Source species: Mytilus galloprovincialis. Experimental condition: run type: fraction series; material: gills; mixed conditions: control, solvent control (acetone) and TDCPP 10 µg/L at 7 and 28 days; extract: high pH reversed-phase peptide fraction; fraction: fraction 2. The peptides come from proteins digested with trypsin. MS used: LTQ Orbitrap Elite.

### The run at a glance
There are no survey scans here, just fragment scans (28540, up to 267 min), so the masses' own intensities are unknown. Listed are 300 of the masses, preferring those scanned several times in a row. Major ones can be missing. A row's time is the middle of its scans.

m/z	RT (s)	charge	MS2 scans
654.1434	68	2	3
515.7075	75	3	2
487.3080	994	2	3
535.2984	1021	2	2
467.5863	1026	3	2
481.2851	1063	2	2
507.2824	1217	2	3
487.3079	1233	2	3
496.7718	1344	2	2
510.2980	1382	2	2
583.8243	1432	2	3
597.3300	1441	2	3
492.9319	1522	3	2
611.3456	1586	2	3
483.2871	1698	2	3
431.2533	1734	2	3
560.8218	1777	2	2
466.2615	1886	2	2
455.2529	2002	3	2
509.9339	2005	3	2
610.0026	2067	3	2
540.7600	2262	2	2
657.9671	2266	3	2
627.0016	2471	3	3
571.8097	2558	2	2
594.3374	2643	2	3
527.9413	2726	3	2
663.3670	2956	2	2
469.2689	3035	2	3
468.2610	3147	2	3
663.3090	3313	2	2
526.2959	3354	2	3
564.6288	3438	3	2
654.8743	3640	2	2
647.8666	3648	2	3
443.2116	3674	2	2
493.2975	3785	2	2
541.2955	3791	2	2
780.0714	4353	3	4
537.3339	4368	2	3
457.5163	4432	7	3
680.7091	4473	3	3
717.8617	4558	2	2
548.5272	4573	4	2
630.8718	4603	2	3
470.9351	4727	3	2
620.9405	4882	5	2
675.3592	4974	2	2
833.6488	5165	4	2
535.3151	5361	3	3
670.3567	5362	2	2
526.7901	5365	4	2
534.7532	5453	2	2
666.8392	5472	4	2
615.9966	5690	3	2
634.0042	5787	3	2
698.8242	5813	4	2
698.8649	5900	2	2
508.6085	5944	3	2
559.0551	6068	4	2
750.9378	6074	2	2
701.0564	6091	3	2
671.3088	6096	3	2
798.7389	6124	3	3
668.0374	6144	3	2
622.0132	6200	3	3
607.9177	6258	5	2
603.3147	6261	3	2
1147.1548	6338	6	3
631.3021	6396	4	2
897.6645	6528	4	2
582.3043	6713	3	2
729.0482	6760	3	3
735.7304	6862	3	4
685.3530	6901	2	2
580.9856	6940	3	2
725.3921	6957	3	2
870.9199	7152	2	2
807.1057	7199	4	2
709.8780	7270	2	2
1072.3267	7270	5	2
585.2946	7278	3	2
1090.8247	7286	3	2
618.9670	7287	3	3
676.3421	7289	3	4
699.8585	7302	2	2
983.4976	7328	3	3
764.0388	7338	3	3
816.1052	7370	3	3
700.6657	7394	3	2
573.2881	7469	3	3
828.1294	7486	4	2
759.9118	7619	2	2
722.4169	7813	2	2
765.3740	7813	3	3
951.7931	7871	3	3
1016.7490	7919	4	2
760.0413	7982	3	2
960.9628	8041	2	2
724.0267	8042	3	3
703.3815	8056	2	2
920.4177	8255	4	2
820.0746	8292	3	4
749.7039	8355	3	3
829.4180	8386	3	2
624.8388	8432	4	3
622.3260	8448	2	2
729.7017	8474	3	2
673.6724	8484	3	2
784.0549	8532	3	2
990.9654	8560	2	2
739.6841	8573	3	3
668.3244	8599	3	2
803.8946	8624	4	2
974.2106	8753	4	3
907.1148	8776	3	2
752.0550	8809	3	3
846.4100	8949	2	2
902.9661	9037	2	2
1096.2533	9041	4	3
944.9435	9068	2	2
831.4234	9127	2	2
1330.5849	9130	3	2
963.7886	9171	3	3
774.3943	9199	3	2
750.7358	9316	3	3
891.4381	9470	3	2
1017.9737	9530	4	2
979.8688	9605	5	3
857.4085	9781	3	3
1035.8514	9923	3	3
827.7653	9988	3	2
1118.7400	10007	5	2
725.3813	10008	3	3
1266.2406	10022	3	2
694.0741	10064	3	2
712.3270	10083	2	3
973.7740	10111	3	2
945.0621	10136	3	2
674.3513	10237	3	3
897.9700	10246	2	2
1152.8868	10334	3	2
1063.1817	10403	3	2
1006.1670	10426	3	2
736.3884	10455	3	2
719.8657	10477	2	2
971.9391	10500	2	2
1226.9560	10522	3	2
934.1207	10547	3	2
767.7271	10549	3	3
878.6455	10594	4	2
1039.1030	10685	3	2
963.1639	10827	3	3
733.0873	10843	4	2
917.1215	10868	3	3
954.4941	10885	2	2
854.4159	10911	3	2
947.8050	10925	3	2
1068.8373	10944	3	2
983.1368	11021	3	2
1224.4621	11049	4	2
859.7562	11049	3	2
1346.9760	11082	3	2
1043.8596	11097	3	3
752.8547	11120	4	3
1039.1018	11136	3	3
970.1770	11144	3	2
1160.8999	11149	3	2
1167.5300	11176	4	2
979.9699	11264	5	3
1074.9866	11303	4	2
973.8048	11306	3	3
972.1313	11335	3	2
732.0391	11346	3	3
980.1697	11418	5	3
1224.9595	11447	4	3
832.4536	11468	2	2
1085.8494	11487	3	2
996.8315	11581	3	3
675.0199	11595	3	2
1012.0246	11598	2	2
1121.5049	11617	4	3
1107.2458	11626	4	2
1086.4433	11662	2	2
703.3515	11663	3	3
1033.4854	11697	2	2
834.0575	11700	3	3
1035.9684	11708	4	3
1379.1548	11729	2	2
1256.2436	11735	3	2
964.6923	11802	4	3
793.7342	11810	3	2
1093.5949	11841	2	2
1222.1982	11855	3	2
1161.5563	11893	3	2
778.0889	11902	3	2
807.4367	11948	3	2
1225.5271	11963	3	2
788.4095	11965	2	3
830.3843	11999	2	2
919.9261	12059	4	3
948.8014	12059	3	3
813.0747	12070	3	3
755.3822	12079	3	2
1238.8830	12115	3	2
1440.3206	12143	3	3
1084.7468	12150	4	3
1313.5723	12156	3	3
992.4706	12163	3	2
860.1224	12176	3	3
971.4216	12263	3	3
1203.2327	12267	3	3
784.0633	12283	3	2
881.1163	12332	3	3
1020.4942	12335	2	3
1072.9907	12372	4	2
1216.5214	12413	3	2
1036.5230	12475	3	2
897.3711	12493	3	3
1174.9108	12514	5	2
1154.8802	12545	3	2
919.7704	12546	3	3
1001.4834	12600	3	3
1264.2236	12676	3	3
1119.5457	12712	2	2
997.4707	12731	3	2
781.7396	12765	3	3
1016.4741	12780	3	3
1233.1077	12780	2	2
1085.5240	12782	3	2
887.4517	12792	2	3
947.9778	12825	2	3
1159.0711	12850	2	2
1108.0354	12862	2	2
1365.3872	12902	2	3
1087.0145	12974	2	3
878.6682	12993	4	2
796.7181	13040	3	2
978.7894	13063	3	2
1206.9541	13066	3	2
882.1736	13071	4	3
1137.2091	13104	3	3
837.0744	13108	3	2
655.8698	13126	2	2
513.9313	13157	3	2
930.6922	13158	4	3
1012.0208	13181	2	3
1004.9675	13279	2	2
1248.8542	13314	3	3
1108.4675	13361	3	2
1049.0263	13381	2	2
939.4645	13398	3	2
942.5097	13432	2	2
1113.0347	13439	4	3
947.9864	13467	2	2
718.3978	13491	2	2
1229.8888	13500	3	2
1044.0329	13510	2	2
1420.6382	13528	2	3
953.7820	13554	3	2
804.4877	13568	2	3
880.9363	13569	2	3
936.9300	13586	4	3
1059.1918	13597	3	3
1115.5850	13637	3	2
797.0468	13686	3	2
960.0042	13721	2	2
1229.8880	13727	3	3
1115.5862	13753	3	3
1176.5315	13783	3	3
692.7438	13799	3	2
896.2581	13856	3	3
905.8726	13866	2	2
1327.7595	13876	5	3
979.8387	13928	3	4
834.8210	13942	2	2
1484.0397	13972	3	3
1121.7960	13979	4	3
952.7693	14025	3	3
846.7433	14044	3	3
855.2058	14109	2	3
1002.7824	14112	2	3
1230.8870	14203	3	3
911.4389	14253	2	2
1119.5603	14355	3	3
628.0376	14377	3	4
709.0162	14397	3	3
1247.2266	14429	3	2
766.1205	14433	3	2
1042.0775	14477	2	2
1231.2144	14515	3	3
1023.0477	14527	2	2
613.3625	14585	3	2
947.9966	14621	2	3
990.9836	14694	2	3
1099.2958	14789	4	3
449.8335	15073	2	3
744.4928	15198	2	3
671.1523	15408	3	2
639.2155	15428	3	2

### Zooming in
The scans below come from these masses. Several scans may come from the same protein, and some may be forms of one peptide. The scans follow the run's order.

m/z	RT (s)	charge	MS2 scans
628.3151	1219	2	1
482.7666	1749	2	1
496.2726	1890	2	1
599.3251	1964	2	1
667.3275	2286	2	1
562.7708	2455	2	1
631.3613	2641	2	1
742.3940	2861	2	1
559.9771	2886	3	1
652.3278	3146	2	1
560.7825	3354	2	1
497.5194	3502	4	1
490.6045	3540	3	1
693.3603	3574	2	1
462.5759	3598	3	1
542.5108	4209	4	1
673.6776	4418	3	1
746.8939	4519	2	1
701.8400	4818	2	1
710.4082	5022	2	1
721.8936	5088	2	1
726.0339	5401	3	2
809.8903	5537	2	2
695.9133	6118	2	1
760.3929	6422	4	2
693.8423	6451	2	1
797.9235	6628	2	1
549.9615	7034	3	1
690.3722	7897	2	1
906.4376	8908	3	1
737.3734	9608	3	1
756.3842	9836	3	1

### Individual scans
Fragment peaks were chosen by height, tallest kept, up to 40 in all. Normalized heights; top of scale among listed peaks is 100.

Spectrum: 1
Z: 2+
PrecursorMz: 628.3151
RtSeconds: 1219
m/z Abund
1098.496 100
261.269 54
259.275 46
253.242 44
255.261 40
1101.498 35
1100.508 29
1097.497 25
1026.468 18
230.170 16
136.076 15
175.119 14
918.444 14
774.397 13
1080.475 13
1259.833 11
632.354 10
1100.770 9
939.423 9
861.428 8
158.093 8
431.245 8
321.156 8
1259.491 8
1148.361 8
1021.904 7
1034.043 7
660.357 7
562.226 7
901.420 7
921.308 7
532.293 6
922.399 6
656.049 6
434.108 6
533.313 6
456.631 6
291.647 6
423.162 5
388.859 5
Peptide call: [TMT6plex]-SNTQNSGYR (secure, 98%)
Annotated peaks:
ion	m/z
y1	175.119
y8	939.423
b2	431.245
b3	532.293
b4	660.357
b5	774.397
b6	861.428
b7	918.444
y1-NH3	158.093
y2-NH3	321.156
y8-NH3	922.399
b7-NH3	901.420
a4	632.354
immonium Y	136.076
intact tag	230.170

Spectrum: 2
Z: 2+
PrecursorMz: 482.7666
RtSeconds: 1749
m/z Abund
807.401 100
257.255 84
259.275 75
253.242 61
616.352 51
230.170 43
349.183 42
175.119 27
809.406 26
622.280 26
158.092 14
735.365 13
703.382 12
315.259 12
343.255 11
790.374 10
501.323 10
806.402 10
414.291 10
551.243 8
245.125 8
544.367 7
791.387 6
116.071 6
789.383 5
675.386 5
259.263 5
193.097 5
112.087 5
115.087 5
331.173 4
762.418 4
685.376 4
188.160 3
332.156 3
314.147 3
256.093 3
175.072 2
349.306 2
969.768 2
Peptide call: [TMT6plex]-IASDSSR (probable, 90%)
Annotated peaks:
ion	m/z
y1	175.119
y3	349.183
y5	551.243
y6	622.280
b1	343.255
b2	414.291
b3	501.323
b4	616.352
b5	703.382
y1-NH3	158.092
y2-NH3	245.125
y3-H2O	331.173
y3-NH3	332.156
b5-H2O	685.376
a1	315.259
a5	675.386
immonium R-NH3	112.087
intact tag	230.170

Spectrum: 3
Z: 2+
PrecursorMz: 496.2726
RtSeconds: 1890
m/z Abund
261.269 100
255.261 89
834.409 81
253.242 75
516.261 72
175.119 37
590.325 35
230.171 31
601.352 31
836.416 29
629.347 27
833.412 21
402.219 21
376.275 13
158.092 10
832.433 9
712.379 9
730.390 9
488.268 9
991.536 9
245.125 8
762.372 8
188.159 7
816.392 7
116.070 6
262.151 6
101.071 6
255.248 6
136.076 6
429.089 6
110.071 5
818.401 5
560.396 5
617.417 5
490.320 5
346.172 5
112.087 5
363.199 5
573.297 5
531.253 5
Peptide call: [TMT6plex]-GDNITSR (secure, 98%)
Annotated peaks:
ion	m/z
y1	175.119
y2	262.151
y3	363.199
y5	590.325
b2	402.219
b3	516.261
b4	629.347
b5	730.390
y1-NH3	158.092
y2-NH3	245.125
y3-NH3	346.172
y5-NH3	573.297
b5-H2O	712.379
a3	488.268
a4	601.352
precursor	991.536
immonium R-NH3	112.087
intact tag	230.171

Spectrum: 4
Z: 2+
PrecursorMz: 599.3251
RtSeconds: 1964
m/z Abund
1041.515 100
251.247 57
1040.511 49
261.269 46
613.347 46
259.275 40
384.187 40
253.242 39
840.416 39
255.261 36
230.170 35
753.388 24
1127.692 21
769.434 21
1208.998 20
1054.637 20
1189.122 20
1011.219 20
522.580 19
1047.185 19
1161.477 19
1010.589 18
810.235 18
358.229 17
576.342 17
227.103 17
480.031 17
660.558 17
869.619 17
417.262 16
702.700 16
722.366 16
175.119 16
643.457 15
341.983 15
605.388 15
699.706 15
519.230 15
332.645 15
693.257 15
Peptide call: [TMT6plex]-QSPAPSPER (secure, 98%)
Annotated peaks:
ion	m/z
y1	175.119
y7	753.388
y8	840.416
b1	358.229
b4	613.347
y3-NH3	384.187
a2	417.262
intact tag	230.170

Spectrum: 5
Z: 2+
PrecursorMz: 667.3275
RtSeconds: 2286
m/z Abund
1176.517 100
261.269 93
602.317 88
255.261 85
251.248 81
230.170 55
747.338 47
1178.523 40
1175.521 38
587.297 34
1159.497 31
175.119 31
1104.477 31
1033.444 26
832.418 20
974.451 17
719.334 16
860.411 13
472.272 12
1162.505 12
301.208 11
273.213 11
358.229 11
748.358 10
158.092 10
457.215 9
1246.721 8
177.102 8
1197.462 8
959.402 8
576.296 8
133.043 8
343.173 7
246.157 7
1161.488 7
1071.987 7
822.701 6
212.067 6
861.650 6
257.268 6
Peptide call: [TMT6plex]-AGNDC[Carbamidomethyl]LNNAR (secure, 99%)
Annotated peaks:
ion	m/z
y1	175.119
y2	246.157
y9	1033.444
b1	301.208
b2	358.229
b3	472.272
b4	587.297
b5	747.338
b6	860.411
b7	974.451
y1-NH3	158.092
y3-NH3	343.173
y4-NH3	457.215
y8-NH3	959.402
a1	273.213
a5	719.334
a6	832.418
immonium C(cam)	133.043
intact tag	230.170

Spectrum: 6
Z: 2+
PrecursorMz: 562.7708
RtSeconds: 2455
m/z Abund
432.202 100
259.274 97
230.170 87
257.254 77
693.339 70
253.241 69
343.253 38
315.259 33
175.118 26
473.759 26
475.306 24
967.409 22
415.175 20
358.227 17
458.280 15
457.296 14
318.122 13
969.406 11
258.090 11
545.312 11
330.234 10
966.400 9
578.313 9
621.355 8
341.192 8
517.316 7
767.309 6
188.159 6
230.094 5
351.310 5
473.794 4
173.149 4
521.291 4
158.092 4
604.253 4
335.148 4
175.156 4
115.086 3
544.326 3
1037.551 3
Peptide call: [TMT6plex]-QYGDPC[Carbamidomethyl]R (probable, 95%)
Annotated peaks:
ion	m/z
y1	175.118
y2	335.148
y3	432.202
y5	604.253
y6	767.309
b1	358.227
b2	521.291
b3	578.313
b4	693.339
y1-NH3	158.092
y2-NH3	318.122
y3-NH3	415.175
a1	330.234
intact tag	230.170

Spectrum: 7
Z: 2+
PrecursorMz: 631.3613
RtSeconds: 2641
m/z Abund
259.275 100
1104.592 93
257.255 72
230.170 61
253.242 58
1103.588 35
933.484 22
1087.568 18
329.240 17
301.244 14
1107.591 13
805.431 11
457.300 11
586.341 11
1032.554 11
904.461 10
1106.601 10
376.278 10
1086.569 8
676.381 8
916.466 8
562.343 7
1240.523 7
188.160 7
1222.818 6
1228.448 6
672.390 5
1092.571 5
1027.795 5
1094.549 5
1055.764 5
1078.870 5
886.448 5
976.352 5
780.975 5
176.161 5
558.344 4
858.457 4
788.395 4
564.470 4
Peptide call: [TMT6plex]-VQENGEK[TMT6plex] (probable, 95%)
Annotated peaks:
ion	m/z
y1	376.278
y3	562.343
y4	676.381
y5	805.431
y6	933.484
b1	329.240
b2	457.300
b3	586.341
b6	886.448
y5-NH3	788.395
y6-NH3	916.466
a1	301.244
a3	558.344
a6	858.457
intact tag	230.170

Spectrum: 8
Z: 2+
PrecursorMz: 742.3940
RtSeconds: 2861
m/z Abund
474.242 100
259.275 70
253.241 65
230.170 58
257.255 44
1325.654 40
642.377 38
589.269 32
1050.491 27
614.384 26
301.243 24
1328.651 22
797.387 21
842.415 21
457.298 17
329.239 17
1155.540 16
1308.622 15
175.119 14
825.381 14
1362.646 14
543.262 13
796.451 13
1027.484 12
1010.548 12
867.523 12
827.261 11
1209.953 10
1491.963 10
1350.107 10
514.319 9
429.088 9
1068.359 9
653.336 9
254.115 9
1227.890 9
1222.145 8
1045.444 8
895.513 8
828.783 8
Peptide call: [TMT6plex]-VQGQPGVN[Deamidated]GQNR (secure, 99%)
Annotated peaks:
ion	m/z
y1	175.119
y4	474.242
y5	589.269
y8	842.415
y10	1027.484
y11	1155.540
b1	329.239
b2	457.298
b3	514.319
b4	642.377
b6	796.451
b7	895.513
b8	1010.548
y8-NH3	825.381
a1	301.243
a4	614.384
a7	867.523
intact tag	230.170

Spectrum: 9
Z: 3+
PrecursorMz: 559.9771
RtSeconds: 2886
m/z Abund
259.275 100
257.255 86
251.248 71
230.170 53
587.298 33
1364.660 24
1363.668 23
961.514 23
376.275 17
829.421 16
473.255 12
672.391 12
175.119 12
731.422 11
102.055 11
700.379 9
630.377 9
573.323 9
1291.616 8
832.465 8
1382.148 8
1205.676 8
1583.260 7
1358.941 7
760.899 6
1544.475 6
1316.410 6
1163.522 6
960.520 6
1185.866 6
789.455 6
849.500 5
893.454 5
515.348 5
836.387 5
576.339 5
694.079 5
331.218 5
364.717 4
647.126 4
Peptide call: [TMT6plex]-ENNLETTDRK[TMT6plex] (secure, 98%)
Annotated peaks:
ion	m/z
y1	376.275
y5	849.500
y8	1205.676
b2	473.255
b3	587.298
b4	700.379
b5	829.421
y2-NH3	515.348
y3-NH3	630.377
y4-NH3	731.422
y5-NH3	832.465
y6-H2O	960.520
y6-NH3	961.514
a1	331.218
a4	672.391
immonium E	102.055
intact tag	230.170

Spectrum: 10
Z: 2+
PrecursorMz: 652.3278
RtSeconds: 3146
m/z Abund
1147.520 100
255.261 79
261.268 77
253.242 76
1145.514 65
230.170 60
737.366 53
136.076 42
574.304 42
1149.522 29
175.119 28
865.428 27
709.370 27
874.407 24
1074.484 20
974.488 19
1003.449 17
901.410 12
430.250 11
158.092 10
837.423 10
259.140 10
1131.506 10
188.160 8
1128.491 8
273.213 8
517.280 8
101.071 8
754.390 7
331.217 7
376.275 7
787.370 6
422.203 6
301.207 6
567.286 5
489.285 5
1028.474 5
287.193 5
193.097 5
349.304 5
Peptide call: [TMT6plex]-AESGYQYTR (secure, 99%)
Annotated peaks:
ion	m/z
y1	175.119
y4	567.286
y6	787.370
y7	874.407
y8	1003.449
b1	301.207
b2	430.250
b3	517.280
b4	574.304
b5	737.366
b6	865.428
y1-NH3	158.092
y2-NH3	259.140
y3-NH3	422.203
a1	273.213
a3	489.285
a5	709.370
immonium Q	101.071
immonium Y	136.076
intact tag	230.170

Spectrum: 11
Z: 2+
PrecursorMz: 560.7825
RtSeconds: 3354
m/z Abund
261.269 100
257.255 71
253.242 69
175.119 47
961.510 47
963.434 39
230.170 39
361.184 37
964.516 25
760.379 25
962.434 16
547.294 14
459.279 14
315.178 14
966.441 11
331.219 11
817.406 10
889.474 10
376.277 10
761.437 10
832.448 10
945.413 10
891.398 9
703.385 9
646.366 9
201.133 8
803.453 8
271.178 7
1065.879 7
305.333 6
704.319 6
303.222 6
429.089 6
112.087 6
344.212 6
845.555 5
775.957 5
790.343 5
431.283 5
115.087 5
Peptide call: [TMT6plex]-TQWDGER (probable, 90%)
Annotated peaks:
ion	m/z
y1	175.119
y3	361.184
y6	790.343
b1	331.219
b2	459.279
b4	760.379
b5	817.406
a1	303.222
a2	431.283
immonium R-NH3	112.087
intact tag	230.170

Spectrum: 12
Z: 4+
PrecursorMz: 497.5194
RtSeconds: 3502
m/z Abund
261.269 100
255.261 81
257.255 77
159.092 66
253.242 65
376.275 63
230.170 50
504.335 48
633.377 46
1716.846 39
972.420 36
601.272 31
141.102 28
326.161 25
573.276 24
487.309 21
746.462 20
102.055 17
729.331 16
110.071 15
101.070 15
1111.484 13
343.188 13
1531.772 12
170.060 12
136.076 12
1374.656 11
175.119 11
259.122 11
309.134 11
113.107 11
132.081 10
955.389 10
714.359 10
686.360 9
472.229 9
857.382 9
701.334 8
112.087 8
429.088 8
Peptide call: IWREEQQDRLEQK[TMT6plex] (secure, 99%)
Annotated peaks:
ion	m/z
y1	376.275
y2	504.335
y3	633.377
y4	746.462
b5	714.359
y2-NH3	487.309
a5	686.360
internal WRE	472.229
internal WREE	601.272
immonium Q	101.070
immonium E	102.055
immonium R-NH3	112.087
immonium W	159.092
intact tag	230.170

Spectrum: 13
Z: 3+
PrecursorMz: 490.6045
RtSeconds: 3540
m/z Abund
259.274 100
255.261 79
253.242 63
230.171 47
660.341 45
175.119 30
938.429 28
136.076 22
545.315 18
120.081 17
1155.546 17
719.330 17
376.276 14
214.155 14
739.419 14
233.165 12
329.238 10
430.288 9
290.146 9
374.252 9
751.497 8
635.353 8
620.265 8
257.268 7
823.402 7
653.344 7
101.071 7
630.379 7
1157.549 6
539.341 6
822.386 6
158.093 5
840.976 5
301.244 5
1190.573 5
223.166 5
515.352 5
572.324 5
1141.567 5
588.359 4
Peptide call: [TMT6plex]-VTDDYDK[TMT6plex]R (secure, 99%)
Annotated peaks:
ion	m/z
y1	175.119
y7	1141.567
b1	329.238
b2	430.288
b3	545.315
b4	660.341
b5	823.402
b6	938.429
y1-NH3	158.093
y2-NH3	515.352
y3-NH3	630.379
a1	301.244
immonium Y	136.076
intact tag	230.171

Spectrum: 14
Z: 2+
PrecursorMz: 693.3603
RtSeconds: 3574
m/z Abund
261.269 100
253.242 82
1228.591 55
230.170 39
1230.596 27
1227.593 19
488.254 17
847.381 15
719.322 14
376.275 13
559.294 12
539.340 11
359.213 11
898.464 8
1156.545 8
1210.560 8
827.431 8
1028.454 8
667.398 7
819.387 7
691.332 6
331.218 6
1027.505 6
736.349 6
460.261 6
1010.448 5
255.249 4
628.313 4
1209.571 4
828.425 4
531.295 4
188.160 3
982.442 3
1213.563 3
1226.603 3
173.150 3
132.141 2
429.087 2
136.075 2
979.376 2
Peptide call: [TMT6plex]-EEAC[Carbamidomethyl]QYK[TMT6plex] (secure, 99%)
Annotated peaks:
ion	m/z
y1	376.275
y2	539.340
y3	667.398
y4	827.431
y5	898.464
y6	1027.505
b1	359.213
b2	488.254
b3	559.294
b4	719.322
b5	847.381
b6	1010.448
a1	331.218
a2	460.261
a3	531.295
a4	691.332
a5	819.387
immonium Y	136.075
intact tag	230.170

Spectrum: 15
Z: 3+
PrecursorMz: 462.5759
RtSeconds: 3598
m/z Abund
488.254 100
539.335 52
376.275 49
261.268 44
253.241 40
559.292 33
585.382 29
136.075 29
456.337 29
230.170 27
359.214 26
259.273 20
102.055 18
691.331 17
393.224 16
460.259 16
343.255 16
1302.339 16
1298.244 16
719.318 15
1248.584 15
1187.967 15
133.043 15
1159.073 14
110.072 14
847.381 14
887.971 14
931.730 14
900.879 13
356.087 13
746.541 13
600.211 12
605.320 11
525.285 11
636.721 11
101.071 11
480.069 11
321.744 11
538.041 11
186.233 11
Same neutral mass as scan 14, at another charge and at about the same time. Recurring here: scan 14's b1, b2, b3, b4, b5, y1 and y2.
Peptide call: [TMT6plex]-EEAC[Carbamidomethyl]QYK[TMT6plex] (secure, 99%)
Annotated peaks:
ion	m/z
y1	376.275
y2	539.335
b1	359.214
b2	488.254
b3	559.292
b4	719.318
b5	847.381
a2	460.259
a4	691.331
immonium Q	101.071
immonium E	102.055
immonium C(cam)	133.043
immonium Y	136.075
intact tag	230.170

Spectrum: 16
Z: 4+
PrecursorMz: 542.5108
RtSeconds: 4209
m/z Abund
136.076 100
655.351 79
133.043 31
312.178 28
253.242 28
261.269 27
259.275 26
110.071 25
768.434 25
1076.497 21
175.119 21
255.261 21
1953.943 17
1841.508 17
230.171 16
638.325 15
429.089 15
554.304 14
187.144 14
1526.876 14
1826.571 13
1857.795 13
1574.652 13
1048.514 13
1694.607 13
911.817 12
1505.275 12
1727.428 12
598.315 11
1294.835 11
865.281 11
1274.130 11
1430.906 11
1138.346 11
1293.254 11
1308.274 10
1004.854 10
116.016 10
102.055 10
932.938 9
Peptide call: [TMT6plex]-RNDATC[Carbamidomethyl]EC[Carbamidomethyl]YLTIEHR (probable, 90%)
Annotated peaks:
ion	m/z
y1	175.119
y2	312.178
y4	554.304
y5	655.351
y6	768.434
b7	1076.497
y5-NH3	638.325
b3-NH3	598.315
immonium E	102.055
immonium H	110.071
immonium C(cam)	133.043
immonium Y	136.076
intact tag	230.171

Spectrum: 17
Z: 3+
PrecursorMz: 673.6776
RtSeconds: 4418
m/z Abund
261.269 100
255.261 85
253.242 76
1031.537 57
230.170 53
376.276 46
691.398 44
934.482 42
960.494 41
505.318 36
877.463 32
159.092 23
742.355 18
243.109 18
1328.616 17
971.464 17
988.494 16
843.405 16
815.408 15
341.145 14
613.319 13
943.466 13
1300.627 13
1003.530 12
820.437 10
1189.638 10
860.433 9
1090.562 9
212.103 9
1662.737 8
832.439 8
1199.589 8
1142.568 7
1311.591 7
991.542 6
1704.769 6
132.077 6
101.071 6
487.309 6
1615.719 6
Peptide call: [TMT6plex]-ERDETQPGGEWEK[TMT6plex] (secure, 99%)
Annotated peaks:
ion	m/z
y1	376.276
y2	505.318
y3	691.398
y4	820.437
y5	877.463
y6	934.482
y7	1031.537
b5	860.433
b6	988.494
b8	1142.568
b9	1199.589
b10	1328.616
y2-H2O	487.309
b3-NH3	613.319
b4-NH3	742.355
b5-NH3	843.405
b6-NH3	971.464
b10-NH3	1311.591
a5	832.439
a6	960.494
a10	1300.627
internal PGG	212.103
internal PGGE	341.145
immonium Q	101.071
immonium W	159.092
intact tag	230.170

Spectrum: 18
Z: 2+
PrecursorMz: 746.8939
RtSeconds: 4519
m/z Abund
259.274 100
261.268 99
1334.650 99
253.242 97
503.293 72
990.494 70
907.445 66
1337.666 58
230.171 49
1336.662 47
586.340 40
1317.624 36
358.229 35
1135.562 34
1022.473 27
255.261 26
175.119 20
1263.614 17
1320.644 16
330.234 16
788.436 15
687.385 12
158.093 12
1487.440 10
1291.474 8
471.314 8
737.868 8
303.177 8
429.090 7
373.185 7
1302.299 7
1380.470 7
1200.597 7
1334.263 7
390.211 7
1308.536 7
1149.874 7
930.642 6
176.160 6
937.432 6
Peptide call: [TMT6plex]-QIDTTSDISGAR (secure, 99%)
Annotated peaks:
ion	m/z
y1	175.119
y3	303.177
y4	390.211
y5	503.293
y9	907.445
y10	1022.473
y11	1135.562
b1	358.229
b2	471.314
b3	586.340
b4	687.385
b5	788.436
b7	990.494
y1-NH3	158.093
y4-NH3	373.185
a1	330.234
intact tag	230.171

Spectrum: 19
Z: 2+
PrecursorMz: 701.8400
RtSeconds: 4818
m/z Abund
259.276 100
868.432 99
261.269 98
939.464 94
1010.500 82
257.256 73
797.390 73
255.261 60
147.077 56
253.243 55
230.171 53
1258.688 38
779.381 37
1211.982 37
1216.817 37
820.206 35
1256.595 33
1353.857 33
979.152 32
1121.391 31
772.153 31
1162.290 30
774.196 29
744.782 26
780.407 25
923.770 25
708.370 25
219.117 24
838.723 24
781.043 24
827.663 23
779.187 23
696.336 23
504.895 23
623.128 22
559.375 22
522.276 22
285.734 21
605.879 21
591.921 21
Peptide call: [TMT6plex]-YESSTAAAM[Oxidation]VQ (secure, 99%)
Annotated peaks:
ion	m/z
y1	147.077
b2	522.276
b4	696.336
b5	797.390
b6	868.432
b7	939.464
b8	1010.500
b10	1256.595
b5-H2O	779.381
intact tag	230.171

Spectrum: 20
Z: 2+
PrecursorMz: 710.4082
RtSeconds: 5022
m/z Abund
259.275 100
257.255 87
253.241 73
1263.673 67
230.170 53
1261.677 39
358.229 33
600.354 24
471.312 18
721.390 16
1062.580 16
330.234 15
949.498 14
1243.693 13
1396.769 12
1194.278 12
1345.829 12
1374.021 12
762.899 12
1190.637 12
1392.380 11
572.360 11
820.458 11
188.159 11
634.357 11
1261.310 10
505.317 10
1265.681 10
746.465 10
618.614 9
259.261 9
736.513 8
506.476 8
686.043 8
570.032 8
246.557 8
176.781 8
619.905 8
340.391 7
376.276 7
Peptide call: [TMT6plex]-QLEVSEEK[TMT6plex] (secure, 98%)
Annotated peaks:
ion	m/z
y1	376.276
y2	505.317
y3	634.357
y4	721.390
y5	820.458
y6	949.498
y7	1062.580
b1	358.229
b2	471.312
b3	600.354
a1	330.234
a3	572.360
intact tag	230.170

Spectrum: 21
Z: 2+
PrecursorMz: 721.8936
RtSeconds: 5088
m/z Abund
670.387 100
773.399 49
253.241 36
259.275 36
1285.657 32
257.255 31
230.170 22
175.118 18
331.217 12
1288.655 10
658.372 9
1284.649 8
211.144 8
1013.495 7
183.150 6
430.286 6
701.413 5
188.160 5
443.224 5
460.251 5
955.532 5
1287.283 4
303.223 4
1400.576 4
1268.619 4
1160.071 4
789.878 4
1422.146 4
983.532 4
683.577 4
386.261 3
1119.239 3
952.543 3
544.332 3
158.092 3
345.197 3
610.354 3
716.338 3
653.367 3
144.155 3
Peptide call: [TMT6plex]-TVNNDPIIGDR (secure, 99%)
Annotated peaks:
ion	m/z
y1	175.118
y4	460.251
y6	670.387
y9	1013.495
b1	331.217
b2	430.286
b3	544.332
b4	658.372
b5	773.399
b7	983.532
y1-NH3	158.092
y4-NH3	443.224
y6-NH3	653.367
a1	303.223
internal PI-CO	183.150
internal PI	211.144
intact tag	230.170

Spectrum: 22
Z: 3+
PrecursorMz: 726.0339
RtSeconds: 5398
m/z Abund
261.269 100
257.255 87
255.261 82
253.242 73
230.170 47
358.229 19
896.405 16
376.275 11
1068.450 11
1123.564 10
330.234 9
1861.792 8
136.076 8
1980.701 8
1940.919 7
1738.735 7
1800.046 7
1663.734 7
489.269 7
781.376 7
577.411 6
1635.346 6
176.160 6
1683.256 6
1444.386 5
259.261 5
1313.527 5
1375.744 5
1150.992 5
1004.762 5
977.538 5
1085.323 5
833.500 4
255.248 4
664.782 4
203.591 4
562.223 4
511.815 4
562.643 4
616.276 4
Peptide call: [TMT6plex]-QMYEDGDDEMK[TMT6plex]K[TMT6plex] (probable, 90%)
Annotated peaks:
ion	m/z
y1	376.275
b1	358.229
b2	489.269
b4	781.376
b5	896.405
b7	1068.450
a1	330.234
immonium Y	136.076
intact tag	230.170

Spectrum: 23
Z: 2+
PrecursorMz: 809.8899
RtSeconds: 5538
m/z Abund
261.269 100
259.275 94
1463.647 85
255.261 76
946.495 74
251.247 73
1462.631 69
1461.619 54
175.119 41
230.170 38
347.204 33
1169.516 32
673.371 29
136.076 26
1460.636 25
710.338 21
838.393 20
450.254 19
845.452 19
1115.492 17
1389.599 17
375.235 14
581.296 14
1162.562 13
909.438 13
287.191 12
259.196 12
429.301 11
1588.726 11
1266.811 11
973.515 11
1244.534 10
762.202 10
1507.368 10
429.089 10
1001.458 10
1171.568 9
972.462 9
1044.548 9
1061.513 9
Peptide call: [TMT6plex]-GYMEQYNETVR (secure, 99%)
Annotated peaks:
ion	m/z
y1	175.119
y3	375.235
y7	909.438
y9	1169.516
b1	287.191
b2	450.254
b3	581.296
b4	710.338
b5	838.393
b6	1001.458
b7	1115.492
b8	1244.534
a1	259.196
immonium Y	136.076
intact tag	230.170

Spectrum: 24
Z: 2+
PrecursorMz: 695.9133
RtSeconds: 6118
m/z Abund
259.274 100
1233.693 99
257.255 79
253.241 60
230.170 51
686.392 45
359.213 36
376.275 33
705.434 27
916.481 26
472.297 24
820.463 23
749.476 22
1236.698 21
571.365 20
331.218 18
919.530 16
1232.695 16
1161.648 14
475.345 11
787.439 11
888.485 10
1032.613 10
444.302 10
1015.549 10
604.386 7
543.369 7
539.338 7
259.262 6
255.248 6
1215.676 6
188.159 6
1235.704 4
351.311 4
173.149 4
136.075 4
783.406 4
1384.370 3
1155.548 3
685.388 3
Peptide call: [TMT6plex]-ELVDTEVK[TMT6plex] (secure, 99%)
Annotated peaks:
ion	m/z
y1	376.275
y2	475.345
y3	604.386
y4	705.434
y5	820.463
y6	919.530
y7	1032.613
b1	359.213
b2	472.297
b3	571.365
b4	686.392
b5	787.439
b6	916.481
b7	1015.549
a1	331.218
a2	444.302
a3	543.369
a6	888.485
intact tag	230.170

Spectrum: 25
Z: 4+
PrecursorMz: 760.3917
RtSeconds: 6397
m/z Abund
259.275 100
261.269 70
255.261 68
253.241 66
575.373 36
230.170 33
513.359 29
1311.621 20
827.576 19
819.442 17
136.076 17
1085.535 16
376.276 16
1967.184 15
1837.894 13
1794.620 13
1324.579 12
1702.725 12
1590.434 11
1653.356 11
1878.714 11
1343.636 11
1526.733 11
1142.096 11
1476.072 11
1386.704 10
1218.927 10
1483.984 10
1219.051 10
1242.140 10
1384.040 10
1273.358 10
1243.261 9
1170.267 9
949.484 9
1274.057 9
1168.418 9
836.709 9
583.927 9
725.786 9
Peptide call: [TMT6plex]-ALVQGGRDTDDVDYTRVEEDAQK[TMT6plex] (uncertain, 60%)
Annotated peaks:
ion	m/z
y1	376.276
y3	575.373
y5	819.442
b3	513.359
immonium Y	136.076
intact tag	230.170

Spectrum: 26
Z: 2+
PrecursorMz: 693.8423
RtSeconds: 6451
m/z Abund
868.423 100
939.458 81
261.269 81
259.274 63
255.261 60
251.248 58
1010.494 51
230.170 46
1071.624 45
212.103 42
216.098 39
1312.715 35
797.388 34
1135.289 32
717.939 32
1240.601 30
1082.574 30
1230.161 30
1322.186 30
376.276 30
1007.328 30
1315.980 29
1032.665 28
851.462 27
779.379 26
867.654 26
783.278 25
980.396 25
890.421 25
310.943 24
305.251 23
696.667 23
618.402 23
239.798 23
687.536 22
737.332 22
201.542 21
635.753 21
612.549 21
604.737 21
Against scan 19, this peptide measures about 16.00 Da lighter. Recurring here: that scan's b5, b6, b7 and b8. Moved by the same mass: scan 19's b10 to 1240.601.
Peptide call: [TMT6plex]-YESSTAAAMVQ (secure, 98%)
Annotated peaks:
ion	m/z
b5	797.388
b6	868.423
b7	939.458
b8	1010.494
b10	1240.601
b5-H2O	779.379
intact tag	230.170

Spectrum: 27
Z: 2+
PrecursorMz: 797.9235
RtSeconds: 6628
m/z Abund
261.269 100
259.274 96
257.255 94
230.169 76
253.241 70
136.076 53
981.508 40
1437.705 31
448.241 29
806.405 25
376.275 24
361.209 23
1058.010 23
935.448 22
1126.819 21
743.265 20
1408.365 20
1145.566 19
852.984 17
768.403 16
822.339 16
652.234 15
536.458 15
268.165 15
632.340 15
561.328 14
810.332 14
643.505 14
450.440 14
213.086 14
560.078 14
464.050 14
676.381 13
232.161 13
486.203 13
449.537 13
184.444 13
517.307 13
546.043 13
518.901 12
Peptide call: [TMT6plex]-MSLVEEDGEK[TMT6plex] (probable, 90%)
Annotated peaks:
ion	m/z
y1	376.275
y5	806.405
y6	935.448
b1	361.209
b2	448.241
b3	561.328
intact tag	230.169

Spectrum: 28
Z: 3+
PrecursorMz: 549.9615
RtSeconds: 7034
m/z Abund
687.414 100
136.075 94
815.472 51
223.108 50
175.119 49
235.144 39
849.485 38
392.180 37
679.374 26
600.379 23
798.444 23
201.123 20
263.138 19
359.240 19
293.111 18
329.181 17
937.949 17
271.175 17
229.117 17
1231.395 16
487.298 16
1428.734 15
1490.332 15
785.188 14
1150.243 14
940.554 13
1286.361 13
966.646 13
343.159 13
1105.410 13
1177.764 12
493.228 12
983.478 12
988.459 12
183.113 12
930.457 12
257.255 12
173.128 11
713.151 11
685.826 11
Peptide call: VYEVENVQSLQAIR (secure, 99%)
Annotated peaks:
ion	m/z
y1	175.119
y3	359.240
y4	487.298
y5	600.379
y6	687.414
y7	815.472
b2	263.138
b3	392.180
y2-NH3	271.175
y7-NH3	798.444
a2	235.144
internal SL-CO	173.128
internal SL-H2O	183.113
internal SL	201.123
internal EV	229.117
internal YE	293.111
internal QSL	329.181
internal VEN	343.159
immonium Y	136.075

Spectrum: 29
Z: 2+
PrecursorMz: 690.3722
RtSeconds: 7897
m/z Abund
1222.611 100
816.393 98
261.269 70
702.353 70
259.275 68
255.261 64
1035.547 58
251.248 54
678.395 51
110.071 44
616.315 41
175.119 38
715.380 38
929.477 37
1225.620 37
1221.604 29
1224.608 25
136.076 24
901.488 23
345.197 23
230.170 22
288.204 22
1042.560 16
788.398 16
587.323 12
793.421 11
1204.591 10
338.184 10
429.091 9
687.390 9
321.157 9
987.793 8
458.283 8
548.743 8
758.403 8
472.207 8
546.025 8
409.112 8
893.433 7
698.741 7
Peptide call: [TMT6plex]-DLEDNLLYR (secure, 99%)
Annotated peaks:
ion	m/z
y1	175.119
y2	338.184
y5	678.395
y6	793.421
y8	1035.547
b1	345.197
b2	458.283
b3	587.323
b4	702.353
b5	816.393
b6	929.477
b7	1042.560
y2-NH3	321.157
a5	788.398
a6	901.488
internal LEDN	472.207
immonium Y	136.076
intact tag	230.170

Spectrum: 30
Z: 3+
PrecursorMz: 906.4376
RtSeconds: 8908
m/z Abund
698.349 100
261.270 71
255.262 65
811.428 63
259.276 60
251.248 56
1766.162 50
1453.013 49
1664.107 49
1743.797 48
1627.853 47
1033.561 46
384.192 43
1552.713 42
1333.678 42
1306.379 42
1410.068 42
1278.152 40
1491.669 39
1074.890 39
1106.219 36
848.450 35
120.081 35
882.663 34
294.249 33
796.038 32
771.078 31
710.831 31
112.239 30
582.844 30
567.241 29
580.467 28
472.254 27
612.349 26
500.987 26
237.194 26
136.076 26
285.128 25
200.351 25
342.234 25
Peptide call: [TMT6plex]-K[TMT6plex]DDDTFYEFGDDIPEAPER (uncertain, 60%)
Annotated peaks:
ion	m/z
y4	472.254
y6	698.349
y7	811.428
b5	1033.561
y3-NH3	384.192
immonium F	120.081
immonium Y	136.076

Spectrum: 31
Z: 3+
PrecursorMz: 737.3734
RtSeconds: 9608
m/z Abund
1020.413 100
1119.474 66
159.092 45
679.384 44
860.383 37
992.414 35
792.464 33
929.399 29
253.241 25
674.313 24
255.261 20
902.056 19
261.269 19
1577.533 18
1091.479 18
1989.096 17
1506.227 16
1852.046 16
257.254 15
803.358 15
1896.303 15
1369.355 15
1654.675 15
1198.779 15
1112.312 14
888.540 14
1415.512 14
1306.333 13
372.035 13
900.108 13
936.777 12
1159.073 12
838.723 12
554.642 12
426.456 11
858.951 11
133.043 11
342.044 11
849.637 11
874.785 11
Peptide call: [TMT6plex]-AEDEEGC[Carbamidomethyl]VWLLSESK[TMT6plex] (secure, 99%)
Annotated peaks:
ion	m/z
y4	679.384
y5	792.464
b4	674.313
b5	803.358
b6	860.383
b7	1020.413
b8	1119.474
y6-NH3	888.540
a7	992.414
a8	1091.479
immonium C(cam)	133.043
immonium W	159.092

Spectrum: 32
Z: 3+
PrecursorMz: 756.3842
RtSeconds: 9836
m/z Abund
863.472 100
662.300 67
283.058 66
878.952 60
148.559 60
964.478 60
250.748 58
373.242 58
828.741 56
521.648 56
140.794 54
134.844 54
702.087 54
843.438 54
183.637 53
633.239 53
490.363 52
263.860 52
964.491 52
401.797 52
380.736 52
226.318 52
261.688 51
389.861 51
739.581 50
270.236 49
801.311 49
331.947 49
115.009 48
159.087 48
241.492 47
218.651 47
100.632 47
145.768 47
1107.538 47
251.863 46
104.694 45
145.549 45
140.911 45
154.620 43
Peptide call: [TMT6plex]-LYLEDEDPVQAEAYINR (uncertain, 60%)
Annotated peaks:
ion	m/z
y8	964.478
b5	863.472
b7	1107.538

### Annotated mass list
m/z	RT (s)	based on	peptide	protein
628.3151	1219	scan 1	[TMT6plex]-SNTQNSGYR	Uncharacterized protein (A0A8B6BS24)
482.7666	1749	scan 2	[TMT6plex]-IASDSSR	VWFA domain-containing protein (A0A8B6ELM7)
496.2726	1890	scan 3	[TMT6plex]-GDNITSR	Acetyl-CoA hydrolase (A0A8B6EXG2)
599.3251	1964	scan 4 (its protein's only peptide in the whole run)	[TMT6plex]-QSPAPSPER	STE20-like kinase (A0A8B6CCH4) (rests on one peptide)
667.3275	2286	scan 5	[TMT6plex]-AGNDC[Carbamidomethyl]LNNAR	G8 domain-containing protein (A0A8B6BGH7)
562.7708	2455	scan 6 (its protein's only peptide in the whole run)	[TMT6plex]-QYGDPC[Carbamidomethyl]R	SUEL-type lectin domain-containing protein (A0A8B6CG91) (rests on one peptide)
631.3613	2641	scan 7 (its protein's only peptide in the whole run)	[TMT6plex]-VQENGEK[TMT6plex]	Large ribosomal subunit protein eL21 (A0A8B6DM16) (rests on one peptide)
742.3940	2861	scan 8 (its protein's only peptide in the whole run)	[TMT6plex]-VQGQPGVN[Deamidated]GQNR	NAD(P)H oxidase (H2O2-forming) (A0A8B6EV54) (rests on one peptide)
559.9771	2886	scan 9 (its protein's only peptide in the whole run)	[TMT6plex]-ENNLETTDRK[TMT6plex]	Adenosine kinase (A0A8B6EPD4) (rests on one peptide)
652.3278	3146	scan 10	[TMT6plex]-AESGYQYTR	Uncharacterized protein (A0A8B6BS24)
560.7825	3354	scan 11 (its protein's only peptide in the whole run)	[TMT6plex]-TQWDGER	Kinesin-like protein (A0A8B6GL53) (rests on one peptide)
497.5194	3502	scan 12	IWREEQQDRLEQK[TMT6plex]	Clathrin light chain (A0A8B6DB95)
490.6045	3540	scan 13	[TMT6plex]-VTDDYDK[TMT6plex]R	Dynein heavy chain, axonemal (A0A8B6FT09)
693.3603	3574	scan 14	[TMT6plex]-EEAC[Carbamidomethyl]QYK[TMT6plex]	Uncharacterized protein (A0A3R5Q1G5)
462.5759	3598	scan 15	[TMT6plex]-EEAC[Carbamidomethyl]QYK[TMT6plex]	Uncharacterized protein (A0A3R5Q1G5)
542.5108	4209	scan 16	[TMT6plex]-RNDATC[Carbamidomethyl]EC[Carbamidomethyl]YLTIEHR	Uncharacterized protein (A0A8B6GUJ5)
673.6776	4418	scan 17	[TMT6plex]-ERDETQPGGEWEK[TMT6plex]	Clathrin light chain (A0A8B6DB95)
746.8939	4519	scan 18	[TMT6plex]-QIDTTSDISGAR	Uncharacterized protein (A0A8B6GUJ5)
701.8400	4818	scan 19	[TMT6plex]-YESSTAAAM[Oxidation]VQ	Small ribosomal subunit protein uS15 (A0A8B6D7T2)
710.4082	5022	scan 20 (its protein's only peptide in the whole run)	[TMT6plex]-QLEVSEEK[TMT6plex]	Uncharacterized protein (A0A8B6EZ72) (rests on one peptide)
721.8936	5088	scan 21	[TMT6plex]-TVNNDPIIGDR	Alpha-1,4 glucan phosphorylase (A0A8B6CW94)
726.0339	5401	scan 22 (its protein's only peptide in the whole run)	[TMT6plex]-QMYEDGDDEMK[TMT6plex]K[TMT6plex]	Calcyclin-binding protein (A0A8B6CEY4) (rests on one peptide)
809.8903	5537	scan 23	[TMT6plex]-GYMEQYNETVR	Dynein heavy chain, axonemal (A0A8B6FT09)
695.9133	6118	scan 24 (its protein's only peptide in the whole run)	[TMT6plex]-ELVDTEVK[TMT6plex]	glutamate--tRNA ligase (A0A8B6CIW3) (rests on one peptide)
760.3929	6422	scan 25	[TMT6plex]-ALVQGGRDTDDVDYTRVEEDAQK[TMT6plex] (uncertain)	Annexin (A0A8B6DAC4), if the peptide is right
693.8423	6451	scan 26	[TMT6plex]-YESSTAAAMVQ	Small ribosomal subunit protein uS15 (A0A8B6D7T2)
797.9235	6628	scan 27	[TMT6plex]-MSLVEEDGEK[TMT6plex]	Alpha-1,4 glucan phosphorylase (A0A8B6CW94)
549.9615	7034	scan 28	VYEVENVQSLQAIR	VWFA domain-containing protein (A0A8B6ELM7)
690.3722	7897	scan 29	[TMT6plex]-DLEDNLLYR	Dynein heavy chain, axonemal (A0A8B6FT09)
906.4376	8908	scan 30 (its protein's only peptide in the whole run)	[TMT6plex]-K[TMT6plex]DDDTFYEFGDDIPEAPER (uncertain)	asparagine--tRNA ligase (A0A8B6FKR8), if the peptide is right (rests on one peptide)
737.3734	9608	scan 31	[TMT6plex]-AEDEEGC[Carbamidomethyl]VWLLSESK[TMT6plex]	Uncharacterized protein (A0A3R5Q1G5)
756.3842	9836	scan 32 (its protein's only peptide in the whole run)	[TMT6plex]-LYLEDEDPVQAEAYINR (uncertain)	COP9 signalosome complex subunit 4 (A0A8B6CLS4), if the peptide is right (rests on one peptide)

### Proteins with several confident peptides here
- Scans 1 and 10: 2 peptides of Uncharacterized protein (MGAL_10B071617, A0A8B6BS24). These scans cover residues 50-58 and 147-155 of its 503 residues.
- Scans 2 and 28: 2 peptides of VWFA domain-containing protein (MGAL_10B003084, A0A8B6ELM7). These scans cover residues 384-404 of its 599 residues.
- Scans 12 and 17: 2 peptides of Clathrin light chain (MGAL_10B073122, A0A8B6DB95). These scans cover residues 106-118 and 169-181 of its 216 residues.
- Scans 13, 23 and 29: 3 peptides of Dynein heavy chain, axonemal (MGAL_10B085544, A0A8B6FT09). These scans cover residues 2921-2931, 3768-3776 and 4264-4271 of its 4635 residues.
- Scans 14, 15 and 31: 2 peptides of Uncharacterized protein (AM593_04984, A0A3R5Q1G5). These scans cover residues 44-50 and 101-115 of its 175 residues.
- Scans 16 and 18: 2 peptides of Uncharacterized protein (MGAL_10B089317, A0A8B6GUJ5). These scans cover residues 67-81 and 278-289 of its 734 residues.
- Scans 21 and 27: 2 peptides of Alpha-1,4 glucan phosphorylase (MGAL_10B047227, A0A8B6CW94). These scans cover residues 430-439 and 631-641 of its 855 residues.